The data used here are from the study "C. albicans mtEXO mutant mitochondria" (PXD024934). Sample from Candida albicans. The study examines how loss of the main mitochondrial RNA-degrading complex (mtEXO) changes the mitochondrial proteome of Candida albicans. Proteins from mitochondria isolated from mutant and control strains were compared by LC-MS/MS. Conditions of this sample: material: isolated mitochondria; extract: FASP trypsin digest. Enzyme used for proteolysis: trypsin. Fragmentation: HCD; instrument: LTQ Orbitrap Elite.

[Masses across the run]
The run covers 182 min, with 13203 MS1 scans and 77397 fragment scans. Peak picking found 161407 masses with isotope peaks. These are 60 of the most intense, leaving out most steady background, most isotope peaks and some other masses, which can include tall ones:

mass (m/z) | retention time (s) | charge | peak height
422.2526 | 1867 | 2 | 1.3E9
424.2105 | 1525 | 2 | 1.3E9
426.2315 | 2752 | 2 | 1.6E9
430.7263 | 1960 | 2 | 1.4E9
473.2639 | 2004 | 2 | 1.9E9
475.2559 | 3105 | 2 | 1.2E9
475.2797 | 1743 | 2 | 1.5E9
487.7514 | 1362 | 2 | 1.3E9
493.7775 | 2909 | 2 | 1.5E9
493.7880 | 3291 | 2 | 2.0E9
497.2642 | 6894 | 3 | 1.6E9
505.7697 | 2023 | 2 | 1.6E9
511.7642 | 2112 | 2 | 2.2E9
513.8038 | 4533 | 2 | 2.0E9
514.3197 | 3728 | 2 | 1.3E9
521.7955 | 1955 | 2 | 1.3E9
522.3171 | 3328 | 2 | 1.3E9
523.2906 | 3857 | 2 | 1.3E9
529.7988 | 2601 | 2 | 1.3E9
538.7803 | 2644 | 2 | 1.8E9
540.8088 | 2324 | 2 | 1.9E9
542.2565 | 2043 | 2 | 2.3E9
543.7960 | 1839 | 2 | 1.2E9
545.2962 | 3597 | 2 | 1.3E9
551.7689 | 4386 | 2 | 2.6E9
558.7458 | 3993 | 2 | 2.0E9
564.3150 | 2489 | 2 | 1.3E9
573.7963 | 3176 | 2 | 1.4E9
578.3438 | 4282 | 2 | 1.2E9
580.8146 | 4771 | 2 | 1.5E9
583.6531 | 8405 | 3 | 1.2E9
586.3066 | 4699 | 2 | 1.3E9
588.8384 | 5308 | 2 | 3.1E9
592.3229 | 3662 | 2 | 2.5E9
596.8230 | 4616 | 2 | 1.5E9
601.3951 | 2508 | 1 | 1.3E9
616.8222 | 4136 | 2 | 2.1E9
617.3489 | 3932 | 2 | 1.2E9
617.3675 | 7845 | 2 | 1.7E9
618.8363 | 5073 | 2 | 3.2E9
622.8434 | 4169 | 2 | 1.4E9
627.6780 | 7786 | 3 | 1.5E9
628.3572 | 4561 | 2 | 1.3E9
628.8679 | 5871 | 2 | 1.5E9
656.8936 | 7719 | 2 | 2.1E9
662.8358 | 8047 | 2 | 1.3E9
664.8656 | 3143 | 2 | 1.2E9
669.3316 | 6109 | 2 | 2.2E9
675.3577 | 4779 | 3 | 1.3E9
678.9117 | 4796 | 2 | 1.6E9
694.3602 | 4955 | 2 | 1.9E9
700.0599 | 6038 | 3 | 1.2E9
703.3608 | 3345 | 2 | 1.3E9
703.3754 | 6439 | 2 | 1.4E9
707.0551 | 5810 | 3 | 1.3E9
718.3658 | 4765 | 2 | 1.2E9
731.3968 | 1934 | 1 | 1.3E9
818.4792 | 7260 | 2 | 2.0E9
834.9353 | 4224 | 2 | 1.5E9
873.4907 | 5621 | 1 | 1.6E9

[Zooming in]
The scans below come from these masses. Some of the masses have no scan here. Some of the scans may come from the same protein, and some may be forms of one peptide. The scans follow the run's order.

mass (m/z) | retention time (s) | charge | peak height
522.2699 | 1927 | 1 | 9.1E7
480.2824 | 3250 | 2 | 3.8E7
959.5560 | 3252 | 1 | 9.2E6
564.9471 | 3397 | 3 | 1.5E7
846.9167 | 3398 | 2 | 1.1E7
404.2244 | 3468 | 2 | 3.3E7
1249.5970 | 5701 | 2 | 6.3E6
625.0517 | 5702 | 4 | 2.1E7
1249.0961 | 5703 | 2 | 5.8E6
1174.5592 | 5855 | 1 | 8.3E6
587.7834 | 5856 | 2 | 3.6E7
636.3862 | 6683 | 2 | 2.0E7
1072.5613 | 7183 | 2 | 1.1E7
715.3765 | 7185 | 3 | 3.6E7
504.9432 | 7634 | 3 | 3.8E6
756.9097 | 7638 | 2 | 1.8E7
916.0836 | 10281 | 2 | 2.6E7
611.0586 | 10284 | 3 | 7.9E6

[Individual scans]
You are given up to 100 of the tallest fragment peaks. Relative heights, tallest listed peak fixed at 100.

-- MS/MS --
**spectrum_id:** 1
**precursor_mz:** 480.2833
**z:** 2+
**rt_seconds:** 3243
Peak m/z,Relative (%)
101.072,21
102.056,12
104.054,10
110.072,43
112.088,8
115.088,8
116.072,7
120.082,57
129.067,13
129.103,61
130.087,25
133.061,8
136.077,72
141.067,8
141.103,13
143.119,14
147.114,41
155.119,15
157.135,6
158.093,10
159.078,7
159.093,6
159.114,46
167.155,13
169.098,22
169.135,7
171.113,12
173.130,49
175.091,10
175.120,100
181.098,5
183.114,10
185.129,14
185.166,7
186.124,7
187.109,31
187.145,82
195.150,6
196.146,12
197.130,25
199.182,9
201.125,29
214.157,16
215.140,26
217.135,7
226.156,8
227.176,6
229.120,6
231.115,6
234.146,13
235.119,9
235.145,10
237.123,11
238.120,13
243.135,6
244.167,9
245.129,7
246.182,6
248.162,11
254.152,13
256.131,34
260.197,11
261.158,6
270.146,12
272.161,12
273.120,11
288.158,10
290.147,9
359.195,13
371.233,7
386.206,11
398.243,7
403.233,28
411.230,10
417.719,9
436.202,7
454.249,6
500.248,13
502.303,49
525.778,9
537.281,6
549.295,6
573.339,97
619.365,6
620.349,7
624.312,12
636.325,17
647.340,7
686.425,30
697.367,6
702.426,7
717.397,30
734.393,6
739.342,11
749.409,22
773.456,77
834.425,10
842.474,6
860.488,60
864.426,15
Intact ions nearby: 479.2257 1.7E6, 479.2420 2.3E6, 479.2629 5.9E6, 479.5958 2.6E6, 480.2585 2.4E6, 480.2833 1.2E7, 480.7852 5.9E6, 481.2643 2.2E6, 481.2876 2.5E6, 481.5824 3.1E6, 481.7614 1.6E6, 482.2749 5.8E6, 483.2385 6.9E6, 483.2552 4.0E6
Fragment ions: 112.088 is R-NH3 immonium; 158.093 is y1-NH3; 159.114 is a2; 169.098 is b2-H2O; 175.120 is y1; 187.109 is b2; 254.152 is int. SLA-H2O; 256.131 is b3-H2O; 270.146 is int. SSL-H2O; 272.161 is int. SLA; 273.120 is y2-NH3; 288.158 is int. SSL; 290.147 is y2; 359.195 is int. SSLA; 371.233 is int. SLAV; 386.206 is y3-NH3; 403.233 is y3; 502.303 is y4; 573.339 is y5; 686.425 is y6; 773.456 is y7; 842.474 is y8-H2O; 860.488 is y8
Possible sequences:
- VSSLAVIDR (prob. 99%)

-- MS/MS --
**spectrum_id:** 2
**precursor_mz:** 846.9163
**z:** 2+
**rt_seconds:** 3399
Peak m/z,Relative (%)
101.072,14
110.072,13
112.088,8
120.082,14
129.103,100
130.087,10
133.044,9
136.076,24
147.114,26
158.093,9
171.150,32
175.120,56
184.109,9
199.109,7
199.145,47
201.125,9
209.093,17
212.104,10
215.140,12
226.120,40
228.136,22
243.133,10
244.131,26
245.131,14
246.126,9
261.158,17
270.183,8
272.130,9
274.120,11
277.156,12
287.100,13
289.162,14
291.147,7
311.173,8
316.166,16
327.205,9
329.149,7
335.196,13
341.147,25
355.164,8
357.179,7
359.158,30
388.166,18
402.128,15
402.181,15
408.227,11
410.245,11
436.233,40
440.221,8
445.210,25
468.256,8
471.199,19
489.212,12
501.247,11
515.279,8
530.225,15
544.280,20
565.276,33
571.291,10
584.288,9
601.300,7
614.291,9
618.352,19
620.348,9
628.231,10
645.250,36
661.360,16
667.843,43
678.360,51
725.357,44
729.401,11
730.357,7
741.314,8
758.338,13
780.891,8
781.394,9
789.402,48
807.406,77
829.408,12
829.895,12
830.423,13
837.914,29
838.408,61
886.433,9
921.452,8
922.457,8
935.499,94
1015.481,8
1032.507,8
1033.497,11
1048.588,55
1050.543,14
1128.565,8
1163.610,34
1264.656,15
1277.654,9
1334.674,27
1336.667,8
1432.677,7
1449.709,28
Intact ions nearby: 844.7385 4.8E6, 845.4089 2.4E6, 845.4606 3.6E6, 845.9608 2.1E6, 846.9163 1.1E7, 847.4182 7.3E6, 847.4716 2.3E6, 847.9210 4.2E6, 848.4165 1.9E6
Fragment ions: 112.088 is R-NH3 immonium; 120.082 is F immonium; 158.093 is y1-NH3; 175.120 is y1; 215.140 is int. EL-CO; 226.120 is b2-H2O; 243.133 is int. EL; 244.131 is b2; 287.100 is int. DGN; 289.162 is y2; 341.147 is b3-H2O; 359.158 is b3; 402.128 is int. DGND; 436.233 is y3; 468.256 is y7^2; 530.225 is b5; 565.276 is y4; 628.231 is b6-NH3; 645.250 is b6; 667.843 is y11^2; 678.360 is y5; 725.357 is y12^2; 741.314 is b7-NH3; 758.338 is b7; 780.891 is y13-NH3^2; 781.394 is y13-NH3^2+i; 789.402 is y13^2; 807.406 is y6; 837.914 is prec-H2O^2; 838.408 is prec-NH3^2; 886.433 is b8; 935.499 is y7; 1015.481 is b9; 1048.588 is y8; 1128.565 is b10; 1163.610 is y9; 1277.654 is y10; 1334.674 is y11; 1432.677 is y12-NH3; 1449.709 is y12
Possible sequences:
- DKDGNDIKELEFNR (prob. 99%)

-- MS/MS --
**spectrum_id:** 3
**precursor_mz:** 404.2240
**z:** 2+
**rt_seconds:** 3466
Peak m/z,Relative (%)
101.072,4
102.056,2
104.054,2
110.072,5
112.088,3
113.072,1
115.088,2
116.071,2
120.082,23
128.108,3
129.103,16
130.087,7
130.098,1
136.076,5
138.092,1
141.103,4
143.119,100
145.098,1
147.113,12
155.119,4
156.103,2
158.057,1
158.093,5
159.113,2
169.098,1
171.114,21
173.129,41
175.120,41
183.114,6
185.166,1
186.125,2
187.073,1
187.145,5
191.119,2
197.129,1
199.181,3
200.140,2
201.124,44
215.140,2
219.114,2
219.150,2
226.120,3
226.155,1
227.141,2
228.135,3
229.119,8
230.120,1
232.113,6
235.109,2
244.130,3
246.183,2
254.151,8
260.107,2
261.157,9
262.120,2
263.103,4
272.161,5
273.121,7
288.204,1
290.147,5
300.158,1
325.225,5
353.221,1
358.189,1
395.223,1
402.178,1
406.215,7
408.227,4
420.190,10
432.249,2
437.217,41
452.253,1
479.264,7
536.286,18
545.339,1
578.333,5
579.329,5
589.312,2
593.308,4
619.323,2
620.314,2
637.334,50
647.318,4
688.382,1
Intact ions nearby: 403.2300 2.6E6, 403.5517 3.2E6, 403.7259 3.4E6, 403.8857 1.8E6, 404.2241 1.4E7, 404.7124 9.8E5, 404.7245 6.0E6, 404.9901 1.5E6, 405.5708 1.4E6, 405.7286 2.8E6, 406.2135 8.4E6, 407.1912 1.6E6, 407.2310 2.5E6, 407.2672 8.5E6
Fragment ions: 112.088 is R-NH3 immonium; 120.082 is F immonium; 143.119 is a2; 158.093 is y1-NH3; 171.114 is b2; 173.129 is int. TV-CO; 175.120 is y1; 183.114 is int. TV-H2O; 187.145 is int. IT-CO; 197.129 is int. IT-H2O; 201.124 is int. TV; 215.140 is int. IT; 235.109 is int. FD-CO; 254.151 is b3-H2O; 263.103 is int. FD; 272.161 is b3; 273.121 is y2-NH3; 290.147 is y2; 353.221 is b4-H2O; 420.190 is y3-NH3; 437.217 is y3; 536.286 is y4; 619.323 is y5-H2O; 637.334 is y5
Possible sequences:
- GITVFDR (prob. 99%)

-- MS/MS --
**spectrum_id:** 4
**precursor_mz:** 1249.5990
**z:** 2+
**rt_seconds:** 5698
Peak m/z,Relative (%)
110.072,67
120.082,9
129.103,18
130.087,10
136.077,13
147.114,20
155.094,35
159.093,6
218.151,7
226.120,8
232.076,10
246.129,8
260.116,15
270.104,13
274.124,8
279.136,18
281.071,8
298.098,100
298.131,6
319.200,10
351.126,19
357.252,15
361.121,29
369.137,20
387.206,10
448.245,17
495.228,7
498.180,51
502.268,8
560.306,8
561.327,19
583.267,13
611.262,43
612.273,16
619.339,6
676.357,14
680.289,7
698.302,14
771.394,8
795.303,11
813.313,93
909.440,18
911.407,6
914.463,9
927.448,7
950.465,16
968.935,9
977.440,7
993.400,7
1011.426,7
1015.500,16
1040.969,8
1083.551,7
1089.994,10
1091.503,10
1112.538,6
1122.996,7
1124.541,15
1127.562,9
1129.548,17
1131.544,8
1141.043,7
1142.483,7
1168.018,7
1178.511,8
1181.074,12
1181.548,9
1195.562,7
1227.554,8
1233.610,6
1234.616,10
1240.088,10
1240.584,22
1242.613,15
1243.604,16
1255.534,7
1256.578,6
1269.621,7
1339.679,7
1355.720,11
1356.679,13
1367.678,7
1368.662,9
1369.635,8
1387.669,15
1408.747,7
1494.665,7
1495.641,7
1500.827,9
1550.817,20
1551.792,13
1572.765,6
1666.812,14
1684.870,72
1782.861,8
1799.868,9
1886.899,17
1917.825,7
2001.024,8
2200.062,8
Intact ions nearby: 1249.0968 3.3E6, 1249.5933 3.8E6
Fragment ions: 110.072 is H immonium; 129.103 is y1-H2O; 130.087 is y1-NH3; 147.114 is y1; 218.151 is y2; 232.076 is int. C(+57.02)A; 270.104 is a2; 298.098 is b2; 319.200 is y3; 351.126 is b3-H2O; 361.121 is int. C(+57.02)AE; 369.137 is b3; 448.245 is y4; 498.180 is b4; 561.327 is y5; 583.267 is a5; 611.262 is b5; 676.357 is y6; 680.289 is b6-H2O; 698.302 is b6; 795.303 is b7-H2O; 813.313 is b7; 911.407 is b16^2; 914.463 is y8; 968.935 is b17^2; 993.400 is b9-H2O; 1011.426 is b9; 1015.500 is y9; 1089.994 is b19^2; 1112.538 is y10-NH3; 1129.548 is y10; 1142.483 is b10; 1227.554 is a11; 1240.088 is prec-H2O^2; 1240.584 is prec-NH3^2; 1242.613 is y11; 1255.534 is b11; 1355.720 is y12; 1684.870 is y15; 1782.861 is y16-NH3; 1799.868 is y16; 1886.899 is y17; 2200.062 is y20
Possible sequences:
- HC(+57.02)AEISDPTMLLNTTHDIETAK via the M+1 peak (prob. 99%)

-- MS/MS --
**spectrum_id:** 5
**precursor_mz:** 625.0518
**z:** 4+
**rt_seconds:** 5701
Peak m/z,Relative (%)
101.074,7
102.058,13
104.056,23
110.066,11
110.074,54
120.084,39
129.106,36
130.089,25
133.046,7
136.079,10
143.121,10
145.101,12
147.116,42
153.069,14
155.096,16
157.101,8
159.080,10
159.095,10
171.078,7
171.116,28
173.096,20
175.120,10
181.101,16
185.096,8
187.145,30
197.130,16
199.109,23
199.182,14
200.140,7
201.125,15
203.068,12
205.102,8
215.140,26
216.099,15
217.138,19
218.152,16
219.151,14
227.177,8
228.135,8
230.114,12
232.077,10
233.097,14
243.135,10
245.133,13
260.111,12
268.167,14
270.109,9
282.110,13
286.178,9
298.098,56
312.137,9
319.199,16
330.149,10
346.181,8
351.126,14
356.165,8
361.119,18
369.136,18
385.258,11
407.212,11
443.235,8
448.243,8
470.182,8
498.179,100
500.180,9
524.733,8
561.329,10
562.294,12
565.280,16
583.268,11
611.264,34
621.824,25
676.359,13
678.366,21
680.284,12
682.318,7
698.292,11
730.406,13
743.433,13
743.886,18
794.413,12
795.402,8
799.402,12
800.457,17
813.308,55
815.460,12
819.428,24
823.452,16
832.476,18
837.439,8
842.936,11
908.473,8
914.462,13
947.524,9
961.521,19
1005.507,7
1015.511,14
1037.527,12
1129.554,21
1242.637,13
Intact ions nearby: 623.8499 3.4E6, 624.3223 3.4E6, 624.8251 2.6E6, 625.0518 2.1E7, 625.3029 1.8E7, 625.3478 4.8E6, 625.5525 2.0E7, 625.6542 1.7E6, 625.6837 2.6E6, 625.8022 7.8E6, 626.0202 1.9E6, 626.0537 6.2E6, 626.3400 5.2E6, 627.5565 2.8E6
Fragment ions: 130.089 is y1-NH3; 147.116 is y1; 200.140 is y2-H2O; 201.125 is y2-NH3; 218.152 is y2; 298.098 is b2; 312.137 is int. PTM-H2O; 319.199 is y3; 330.149 is int. PTM; 346.181 is int. TML; 351.126 is b3-H2O; 361.119 is int. C(+57.02)AE; 369.136 is b3; 407.212 is y7^2; 443.235 is int. PTML; 448.243 is y4; 470.182 is a4; 498.179 is b4; 561.329 is y5; 562.294 is y15^3; 565.280 is y10^2; 583.268 is a5; 611.264 is b5; 621.824 is y11^2; 676.359 is y6; 678.366 is y12^2; 680.284 is b6-H2O; 698.292 is b6; 743.886 is y13^2; 794.413 is y14^2; 795.402 is y7-H2O; 842.936 is y15^2; 914.462 is y8; 1015.511 is y9; 1129.554 is y10; 1242.637 is y11
Possible sequences:
- HC(+57.02)AEISDPTMLLNTTHDIETAK (prob. 99%)

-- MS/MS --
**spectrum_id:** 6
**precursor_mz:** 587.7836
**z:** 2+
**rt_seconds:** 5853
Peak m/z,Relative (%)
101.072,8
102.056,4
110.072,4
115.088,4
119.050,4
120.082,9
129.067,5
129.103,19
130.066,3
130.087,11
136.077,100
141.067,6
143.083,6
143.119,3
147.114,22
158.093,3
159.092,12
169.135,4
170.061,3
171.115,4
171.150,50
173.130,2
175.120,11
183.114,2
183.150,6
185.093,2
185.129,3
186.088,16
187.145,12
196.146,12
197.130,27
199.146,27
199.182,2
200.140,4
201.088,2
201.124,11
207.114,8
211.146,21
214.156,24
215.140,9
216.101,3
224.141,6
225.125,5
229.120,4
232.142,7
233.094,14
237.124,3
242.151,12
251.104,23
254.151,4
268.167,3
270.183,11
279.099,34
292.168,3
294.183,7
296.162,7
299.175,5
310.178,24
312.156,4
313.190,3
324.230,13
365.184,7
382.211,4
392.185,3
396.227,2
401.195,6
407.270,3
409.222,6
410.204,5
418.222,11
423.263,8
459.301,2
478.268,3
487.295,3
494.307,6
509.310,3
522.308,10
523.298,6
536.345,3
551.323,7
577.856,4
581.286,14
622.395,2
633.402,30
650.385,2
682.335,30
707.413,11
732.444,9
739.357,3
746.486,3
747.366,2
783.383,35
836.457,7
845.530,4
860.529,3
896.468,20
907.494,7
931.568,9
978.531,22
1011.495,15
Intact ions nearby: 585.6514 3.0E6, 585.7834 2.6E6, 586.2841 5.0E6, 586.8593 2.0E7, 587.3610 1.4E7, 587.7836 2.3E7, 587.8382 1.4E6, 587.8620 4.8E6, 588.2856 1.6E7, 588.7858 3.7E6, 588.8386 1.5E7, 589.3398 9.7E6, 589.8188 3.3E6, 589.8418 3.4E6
Fragment ions: 136.077 is Y immonium; 158.093 is y1-NH3; 159.092 is W immonium; 175.120 is y1; 232.142 is y2; 251.104 is a2; 279.099 is b2; 392.185 is b3; 401.195 is y3-NH3; 418.222 is y3; 581.286 is y4; 682.335 is y5; 783.383 is y6; 896.468 is y7; 1011.495 is y8
Possible sequences:
- YDLTTYWGR (prob. 99%)
Likely co-fragmented peptide: QLANIPLIYK/2 at m/z 586.86, with 147.114 is y1; 242.151 is b2; 310.178 is y2; 313.190 is b3; 423.263 is y3; 536.345 is y4; 633.402 is y5; 746.486 is y6; 860.529 is y7; 931.568 is y8

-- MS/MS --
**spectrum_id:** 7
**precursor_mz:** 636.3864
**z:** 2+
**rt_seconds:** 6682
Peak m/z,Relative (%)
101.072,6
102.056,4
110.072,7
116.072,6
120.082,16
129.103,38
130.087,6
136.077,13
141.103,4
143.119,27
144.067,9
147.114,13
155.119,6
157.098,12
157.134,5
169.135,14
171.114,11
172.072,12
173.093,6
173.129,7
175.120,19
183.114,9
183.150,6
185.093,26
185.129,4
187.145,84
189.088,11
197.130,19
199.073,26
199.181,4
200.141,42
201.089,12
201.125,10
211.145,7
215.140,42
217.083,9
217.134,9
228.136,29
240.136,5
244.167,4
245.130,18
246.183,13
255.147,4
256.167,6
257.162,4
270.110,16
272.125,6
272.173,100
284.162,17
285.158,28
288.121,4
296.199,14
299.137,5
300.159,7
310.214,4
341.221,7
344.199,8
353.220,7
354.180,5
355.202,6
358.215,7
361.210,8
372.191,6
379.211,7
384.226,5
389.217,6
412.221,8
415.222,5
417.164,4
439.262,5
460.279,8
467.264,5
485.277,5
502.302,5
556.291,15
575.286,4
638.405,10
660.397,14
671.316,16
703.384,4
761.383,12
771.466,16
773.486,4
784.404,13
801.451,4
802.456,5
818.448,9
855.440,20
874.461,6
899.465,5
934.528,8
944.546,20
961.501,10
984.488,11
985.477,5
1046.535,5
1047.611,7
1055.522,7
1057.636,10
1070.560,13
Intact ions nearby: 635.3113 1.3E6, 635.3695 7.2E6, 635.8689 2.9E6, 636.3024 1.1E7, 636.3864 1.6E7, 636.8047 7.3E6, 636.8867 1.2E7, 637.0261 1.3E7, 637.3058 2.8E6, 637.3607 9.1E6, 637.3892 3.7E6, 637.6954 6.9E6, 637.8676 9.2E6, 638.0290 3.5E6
Fragment ions: 129.103 is y1-H2O; 130.087 is y1-NH3; 147.114 is y1; 187.145 is a2; 197.130 is b2-H2O; 215.140 is b2; 246.183 is y2; 285.158 is int. IGN; 310.214 is b3-H2O; 361.210 is y3; 372.191 is int. GNIS; 415.222 is int. SIVD; 460.279 is y4; 660.397 is y6; 773.486 is y7; 944.546 is y9; 1057.636 is y10
Possible sequences:
- TLIGNISIVDVK (prob. 99%)
Likely co-fragmented peptide: DTAEAIDFFSR/2 at m/z 636.30, with 175.120 is y1; 217.083 is b2; 288.121 is b3; 417.164 is b4; 556.291 is y4; 671.316 is y5; 784.404 is y6; 855.440 is y7; 984.488 is y8; 1055.522 is y9

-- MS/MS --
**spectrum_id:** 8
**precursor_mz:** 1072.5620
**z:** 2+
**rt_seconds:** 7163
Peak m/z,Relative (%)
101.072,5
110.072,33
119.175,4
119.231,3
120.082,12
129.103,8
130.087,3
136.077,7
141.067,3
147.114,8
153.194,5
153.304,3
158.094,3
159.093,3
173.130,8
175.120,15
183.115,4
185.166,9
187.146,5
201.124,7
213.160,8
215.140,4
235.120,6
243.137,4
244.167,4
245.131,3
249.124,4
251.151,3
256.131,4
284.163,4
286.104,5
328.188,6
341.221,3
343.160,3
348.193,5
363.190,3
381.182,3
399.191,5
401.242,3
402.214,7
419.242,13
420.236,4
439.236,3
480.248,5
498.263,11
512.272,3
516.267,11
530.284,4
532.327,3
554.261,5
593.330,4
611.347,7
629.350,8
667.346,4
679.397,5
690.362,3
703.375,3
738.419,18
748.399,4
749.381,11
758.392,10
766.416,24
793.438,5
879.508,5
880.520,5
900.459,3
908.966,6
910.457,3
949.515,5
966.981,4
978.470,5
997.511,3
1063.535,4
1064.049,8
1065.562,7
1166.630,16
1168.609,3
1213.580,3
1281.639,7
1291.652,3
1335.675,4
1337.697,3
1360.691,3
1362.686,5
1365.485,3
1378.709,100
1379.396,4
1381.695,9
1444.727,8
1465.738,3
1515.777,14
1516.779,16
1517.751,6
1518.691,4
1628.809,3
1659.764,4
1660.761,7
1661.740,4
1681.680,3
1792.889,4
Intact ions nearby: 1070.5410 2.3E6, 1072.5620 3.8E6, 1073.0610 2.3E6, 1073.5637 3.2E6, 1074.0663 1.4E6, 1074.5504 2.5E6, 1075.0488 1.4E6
Fragment ions: 110.072 is H immonium; 120.082 is F immonium; 158.094 is y1-NH3; 173.130 is int. TV-CO; 175.120 is y1; 183.115 is int. TV-H2O; 185.166 is a2; 187.146 is int. TL-CO; 201.124 is int. TV; 213.160 is b2; 215.140 is int. TL; 235.120 is int. HP; 245.131 is int. PF; 251.151 is int. LH; 328.188 is b3; 348.193 is int. TVF; 402.214 is y3-NH3; 419.242 is y3; 498.263 is b5-H2O; 516.267 is b5; 532.327 is y4; 611.347 is b6-H2O; 629.350 is b6; 679.397 is y5; 738.419 is a7; 748.399 is b7-H2O; 749.381 is y13-H2O^2; 758.392 is y13^2; 766.416 is b7; 879.508 is y7; 900.459 is y16-NH3^2; 908.966 is y16^2; 1063.535 is prec-H2O^2; 1064.049 is prec-NH3^2; 1065.562 is y9; 1166.630 is y10; 1281.639 is y11; 1360.691 is y12-H2O; 1378.709 is y12; 1465.738 is b14; 1515.777 is y13; 1516.779 is y13+i
Possible sequences:
- VLDSTLHPDTGETVFLPFR (prob. 99%)

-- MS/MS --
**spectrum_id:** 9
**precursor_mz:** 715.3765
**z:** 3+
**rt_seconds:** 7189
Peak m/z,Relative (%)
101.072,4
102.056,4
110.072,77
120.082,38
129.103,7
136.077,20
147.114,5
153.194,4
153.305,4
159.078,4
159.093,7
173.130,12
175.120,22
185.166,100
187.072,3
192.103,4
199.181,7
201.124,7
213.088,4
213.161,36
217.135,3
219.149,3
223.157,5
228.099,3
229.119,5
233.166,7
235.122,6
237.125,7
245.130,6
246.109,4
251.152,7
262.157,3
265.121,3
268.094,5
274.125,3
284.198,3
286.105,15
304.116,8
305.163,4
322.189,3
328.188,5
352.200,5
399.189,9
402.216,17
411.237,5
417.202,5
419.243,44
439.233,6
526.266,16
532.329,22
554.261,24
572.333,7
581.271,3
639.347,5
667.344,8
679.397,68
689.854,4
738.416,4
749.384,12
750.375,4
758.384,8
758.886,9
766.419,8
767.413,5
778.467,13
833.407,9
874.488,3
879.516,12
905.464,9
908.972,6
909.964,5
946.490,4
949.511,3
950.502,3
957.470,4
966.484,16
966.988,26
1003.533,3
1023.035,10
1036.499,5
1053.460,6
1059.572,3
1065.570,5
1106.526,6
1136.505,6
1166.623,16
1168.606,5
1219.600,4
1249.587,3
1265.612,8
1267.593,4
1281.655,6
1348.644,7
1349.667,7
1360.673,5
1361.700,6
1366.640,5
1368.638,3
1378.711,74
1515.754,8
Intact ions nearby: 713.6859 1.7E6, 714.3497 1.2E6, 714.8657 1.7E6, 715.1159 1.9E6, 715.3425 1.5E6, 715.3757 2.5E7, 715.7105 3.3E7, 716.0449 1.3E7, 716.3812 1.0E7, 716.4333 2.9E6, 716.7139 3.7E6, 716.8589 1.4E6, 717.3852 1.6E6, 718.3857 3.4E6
The same neutral mass as scan 8, in a different charge state and at about the same time. Shared peaks include scan 8's y7, y9, y10, y11, y12, y13, y13^2 and y16^2.
Fragment ions: 102.056 is E immonium; 110.072 is H immonium; 120.082 is F immonium; 159.078 is int. TG; 173.130 is int. TV-CO; 175.120 is y1; 185.166 is a2; 187.072 is int. GE; 201.124 is int. TV; 213.088 is int. PD; 213.161 is b2; 217.135 is int. PF-CO; 223.157 is int. LH-CO; 229.119 is int. LD; 235.122 is int. HP; 245.130 is int. PF; 251.152 is int. LH; 286.105 is int. DST-H2O; 304.116 is int. DST; 305.163 is y2-NH3; 322.189 is y2; 328.188 is b3; 352.200 is int. TLH; 402.216 is y3-NH3; 417.202 is int. LDST; 419.243 is y3; 439.233 is int. STLH; 532.329 is y4; 679.397 is y5; 689.854 is y12^2; 738.416 is a7; 749.384 is y13-H2O^2; 758.384 is y13^2; 758.886 is y13^2+i; 766.419 is b7; 778.467 is y6; 879.516 is y7; 908.972 is y16^2; 957.470 is y17-H2O^2; 966.484 is y17^2; 966.988 is y17^2+i; 1023.035 is y18^2; 1065.570 is y9; 1166.623 is y10; 1265.612 is b12; 1281.655 is y11; 1348.644 is b13-H2O; 1378.711 is y12; 1515.754 is y13
Possible sequences:
- VLDSTLHPDTGETVFLPFR (prob. 99%)

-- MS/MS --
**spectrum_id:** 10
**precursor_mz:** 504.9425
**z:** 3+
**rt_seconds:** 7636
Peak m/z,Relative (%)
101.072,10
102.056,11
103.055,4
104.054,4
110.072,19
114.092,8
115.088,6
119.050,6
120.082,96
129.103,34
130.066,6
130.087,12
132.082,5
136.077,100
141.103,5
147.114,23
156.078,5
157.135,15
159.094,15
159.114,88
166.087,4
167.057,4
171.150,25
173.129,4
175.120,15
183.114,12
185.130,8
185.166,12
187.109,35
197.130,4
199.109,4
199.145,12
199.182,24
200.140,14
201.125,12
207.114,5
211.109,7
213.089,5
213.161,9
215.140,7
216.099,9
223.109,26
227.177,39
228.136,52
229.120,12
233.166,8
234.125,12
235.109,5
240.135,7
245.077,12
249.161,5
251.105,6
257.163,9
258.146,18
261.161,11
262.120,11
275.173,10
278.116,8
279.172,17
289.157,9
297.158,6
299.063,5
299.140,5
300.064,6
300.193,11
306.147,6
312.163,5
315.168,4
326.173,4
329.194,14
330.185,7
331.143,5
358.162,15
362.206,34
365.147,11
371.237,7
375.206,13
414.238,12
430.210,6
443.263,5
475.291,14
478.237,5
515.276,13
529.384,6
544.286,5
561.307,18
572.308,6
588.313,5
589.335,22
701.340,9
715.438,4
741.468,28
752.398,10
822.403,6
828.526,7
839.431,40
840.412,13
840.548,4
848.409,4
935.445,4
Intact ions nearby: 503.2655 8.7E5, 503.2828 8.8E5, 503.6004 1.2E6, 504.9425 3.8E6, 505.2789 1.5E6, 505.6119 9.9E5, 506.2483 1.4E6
Fragment ions: 101.072 is Q immonium; 120.082 is F immonium; 129.103 is y1-H2O; 130.087 is y1-NH3; 136.077 is Y immonium; 147.114 is y1; 159.114 is a2; 173.129 is int. IS-CO; 183.114 is int. IS-H2O; 185.166 is int. VL-CO; 187.109 is b2; 200.140 is int. LN-CO; 201.125 is int. IS; 213.161 is int. VL; 216.099 is int. SQ; 223.109 is int. SY-CO; 228.136 is int. LN; 233.166 is int. FI-CO; 234.125 is int. NF-CO; 251.105 is int. SY; 257.163 is y2-H2O; 258.146 is y2-NH3; 261.161 is int. FI; 262.120 is int. NF; 275.173 is y2; 278.116 is int. YN; 297.158 is int. NLS-H2O; 300.193 is b3; 315.168 is int. NLS; 362.206 is y3; 365.147 is int. SYN; 375.206 is int. LNF; 414.238 is b4; 475.291 is y4; 561.307 is b5; 572.308 is y5-NH3; 589.335 is y5; 752.398 is y6; 822.403 is y7-NH3; 839.431 is y7
Possible sequences:
- SVLNFISYNLSQK (prob. 99%)

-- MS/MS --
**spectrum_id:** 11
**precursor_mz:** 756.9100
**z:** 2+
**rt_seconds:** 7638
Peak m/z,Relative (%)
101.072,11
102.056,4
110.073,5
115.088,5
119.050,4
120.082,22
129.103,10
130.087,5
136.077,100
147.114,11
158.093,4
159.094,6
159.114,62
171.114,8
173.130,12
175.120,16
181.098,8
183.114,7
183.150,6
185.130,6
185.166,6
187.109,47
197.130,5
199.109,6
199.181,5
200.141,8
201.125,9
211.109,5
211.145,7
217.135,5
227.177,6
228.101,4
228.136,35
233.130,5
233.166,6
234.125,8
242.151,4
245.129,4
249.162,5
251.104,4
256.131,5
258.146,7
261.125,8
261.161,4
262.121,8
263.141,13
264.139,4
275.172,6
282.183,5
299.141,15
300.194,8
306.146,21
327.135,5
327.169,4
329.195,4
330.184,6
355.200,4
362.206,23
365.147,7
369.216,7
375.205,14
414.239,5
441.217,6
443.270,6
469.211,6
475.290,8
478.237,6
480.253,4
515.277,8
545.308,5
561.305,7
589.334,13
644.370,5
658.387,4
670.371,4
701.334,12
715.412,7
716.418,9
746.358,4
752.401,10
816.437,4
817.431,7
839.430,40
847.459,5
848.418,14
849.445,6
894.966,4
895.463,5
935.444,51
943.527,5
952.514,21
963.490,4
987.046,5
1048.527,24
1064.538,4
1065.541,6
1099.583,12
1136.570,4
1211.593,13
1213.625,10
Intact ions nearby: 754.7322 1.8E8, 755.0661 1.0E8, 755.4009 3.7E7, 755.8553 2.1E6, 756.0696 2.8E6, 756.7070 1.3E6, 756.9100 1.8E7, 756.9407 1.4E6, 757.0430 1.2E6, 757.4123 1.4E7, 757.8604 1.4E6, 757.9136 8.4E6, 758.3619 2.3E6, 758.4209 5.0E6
The same neutral mass as scan 10, at another charge and at about the same time. The peaks in common include scan 10's b5, y1, y2, y3, y4, y5, y6 and y7.
Fragment ions: 101.072 is Q immonium; 120.082 is F immonium; 129.103 is y1-H2O; 130.087 is y1-NH3; 136.077 is Y immonium; 147.114 is y1; 159.114 is a2; 173.130 is int. IS-CO; 183.114 is int. IS-H2O; 187.109 is b2; 200.141 is int. LN-CO; 201.125 is int. IS; 228.136 is int. LN; 233.166 is int. FI-CO; 234.125 is int. NF-CO; 251.104 is int. SY; 258.146 is y2-NH3; 261.161 is int. FI; 262.121 is int. NF; 275.172 is y2; 282.183 is b3-H2O; 300.194 is b3; 362.206 is y3; 365.147 is int. SYN; 375.205 is int. LNF; 414.239 is b4; 475.290 is y4; 561.305 is b5; 589.334 is y5; 752.401 is y6; 839.430 is y7; 952.514 is y8; 1099.583 is y9; 1213.625 is y10
Possible sequences:
- SVLNFISYNLSQK (prob. 99%)

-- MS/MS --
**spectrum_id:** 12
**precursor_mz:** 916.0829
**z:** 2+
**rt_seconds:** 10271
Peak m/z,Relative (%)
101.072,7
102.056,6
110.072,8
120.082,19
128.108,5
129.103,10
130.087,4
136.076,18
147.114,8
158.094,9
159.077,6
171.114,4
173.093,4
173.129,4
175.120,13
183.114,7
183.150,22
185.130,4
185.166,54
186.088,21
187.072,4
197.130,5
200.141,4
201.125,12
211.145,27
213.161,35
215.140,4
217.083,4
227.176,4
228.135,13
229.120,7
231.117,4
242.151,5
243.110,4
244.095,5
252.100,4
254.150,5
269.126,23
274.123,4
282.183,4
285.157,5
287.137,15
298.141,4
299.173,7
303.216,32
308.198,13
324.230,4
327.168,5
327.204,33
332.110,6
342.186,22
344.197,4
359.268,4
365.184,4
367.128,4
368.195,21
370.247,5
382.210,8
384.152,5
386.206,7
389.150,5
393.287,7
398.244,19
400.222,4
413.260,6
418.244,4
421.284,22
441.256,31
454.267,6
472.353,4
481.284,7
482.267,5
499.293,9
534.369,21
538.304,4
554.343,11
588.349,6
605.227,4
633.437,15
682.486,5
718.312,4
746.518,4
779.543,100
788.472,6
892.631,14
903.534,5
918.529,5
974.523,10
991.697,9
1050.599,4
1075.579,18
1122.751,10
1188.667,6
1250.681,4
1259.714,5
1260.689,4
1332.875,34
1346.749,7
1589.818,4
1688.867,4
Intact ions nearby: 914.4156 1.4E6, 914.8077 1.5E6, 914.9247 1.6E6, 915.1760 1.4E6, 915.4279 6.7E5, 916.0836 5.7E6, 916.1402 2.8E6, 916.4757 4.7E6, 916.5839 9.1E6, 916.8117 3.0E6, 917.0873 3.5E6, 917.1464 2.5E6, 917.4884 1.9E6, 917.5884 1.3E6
Fragment ions: 129.103 is y1-H2O; 130.087 is y1-NH3; 147.114 is y1; 185.166 is a2; 213.161 is b2; 269.126 is int. NAT-H2O; 287.137 is int. NAT; 299.173 is int. INA; 308.198 is int. IPP; 324.230 is int. PLI; 327.204 is b3; 342.186 is int. PIM; 359.268 is y3; 370.247 is a4; 398.244 is b4; 400.222 is int. INAT; 421.284 is int. IPPL; 441.256 is int. PIMV; 472.353 is y4; 481.284 is b5-H2O; 482.267 is b5-NH3; 499.293 is b5; 534.369 is int. PPLIL; 554.343 is int. PIMVI; 633.437 is int. PPLILV; 682.486 is y6; 779.543 is y7; 892.631 is y8; 991.697 is y9; 1122.751 is y10; 1332.875 is y12
Possible sequences:
- VINATPIMVIPPLILVK (prob. 99%)
Likely co-fragmented peptide: IVSEDC(+57.02)LLQVDQSAITGESLAVDKR/3 at m/z 916.14, with 175.120 is y1; 303.216 is y2; 418.244 is y3; 588.349 is y5; 788.472 is y7; 1075.579 is y10; 1188.667 is y11; 1589.818 is y15

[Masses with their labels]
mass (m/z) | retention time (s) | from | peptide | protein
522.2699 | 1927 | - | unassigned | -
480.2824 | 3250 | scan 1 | VSSLAVIDR | SDS24
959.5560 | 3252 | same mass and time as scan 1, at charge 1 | VSSLAVIDR | SDS24
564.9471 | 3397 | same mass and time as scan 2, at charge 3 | DKDGNDIKELEFNR | Sidoreflexin (Q5APF5)
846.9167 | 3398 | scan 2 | DKDGNDIKELEFNR | Sidoreflexin (Q5APF5)
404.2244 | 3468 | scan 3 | GITVFDR | Sidoreflexin (Q5APF5)
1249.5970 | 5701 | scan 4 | HC(+57.02)AEISDPTMLLNTTHDIETAK via the M+1 peak | Sidoreflexin (Q5APF5)
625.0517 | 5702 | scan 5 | HC(+57.02)AEISDPTMLLNTTHDIETAK | Sidoreflexin (Q5APF5)
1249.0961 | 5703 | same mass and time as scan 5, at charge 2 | HC(+57.02)AEISDPTMLLNTTHDIETAK | Sidoreflexin (Q5APF5)
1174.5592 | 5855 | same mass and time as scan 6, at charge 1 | YDLTTYWGR | Sidoreflexin (Q5APF5)
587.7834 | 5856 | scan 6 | YDLTTYWGR | Sidoreflexin (Q5APF5)
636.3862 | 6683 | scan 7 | TLIGNISIVDVK | SDS24
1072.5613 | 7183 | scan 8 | VLDSTLHPDTGETVFLPFR | Sidoreflexin (Q5APF5)
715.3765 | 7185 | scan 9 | VLDSTLHPDTGETVFLPFR | Sidoreflexin (Q5APF5)
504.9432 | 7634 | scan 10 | SVLNFISYNLSQK | SDS24
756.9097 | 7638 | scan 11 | SVLNFISYNLSQK | SDS24
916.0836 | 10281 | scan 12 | VINATPIMVIPPLILVK | Sidoreflexin (Q5APF5)
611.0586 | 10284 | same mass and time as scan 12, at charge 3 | VINATPIMVIPPLILVK | Sidoreflexin (Q5APF5)

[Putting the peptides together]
- Scans 1, 7, 10 and 11: 3 peptides of Protein SDS23 (SDS24, Q5A744). These scans cover residues 359-367, 370-381 and 395-407 of its 628 residues.
- Scans 2, 3, 4, 5, 6, 8, 9 and 12: 6 peptides of Sidoreflexin (CAALFM_C109470CA, Q5APF5). These scans cover residues 16-24, 27-48, 72-90, 209-215, 239-255 and 313-326 of its 328 residues.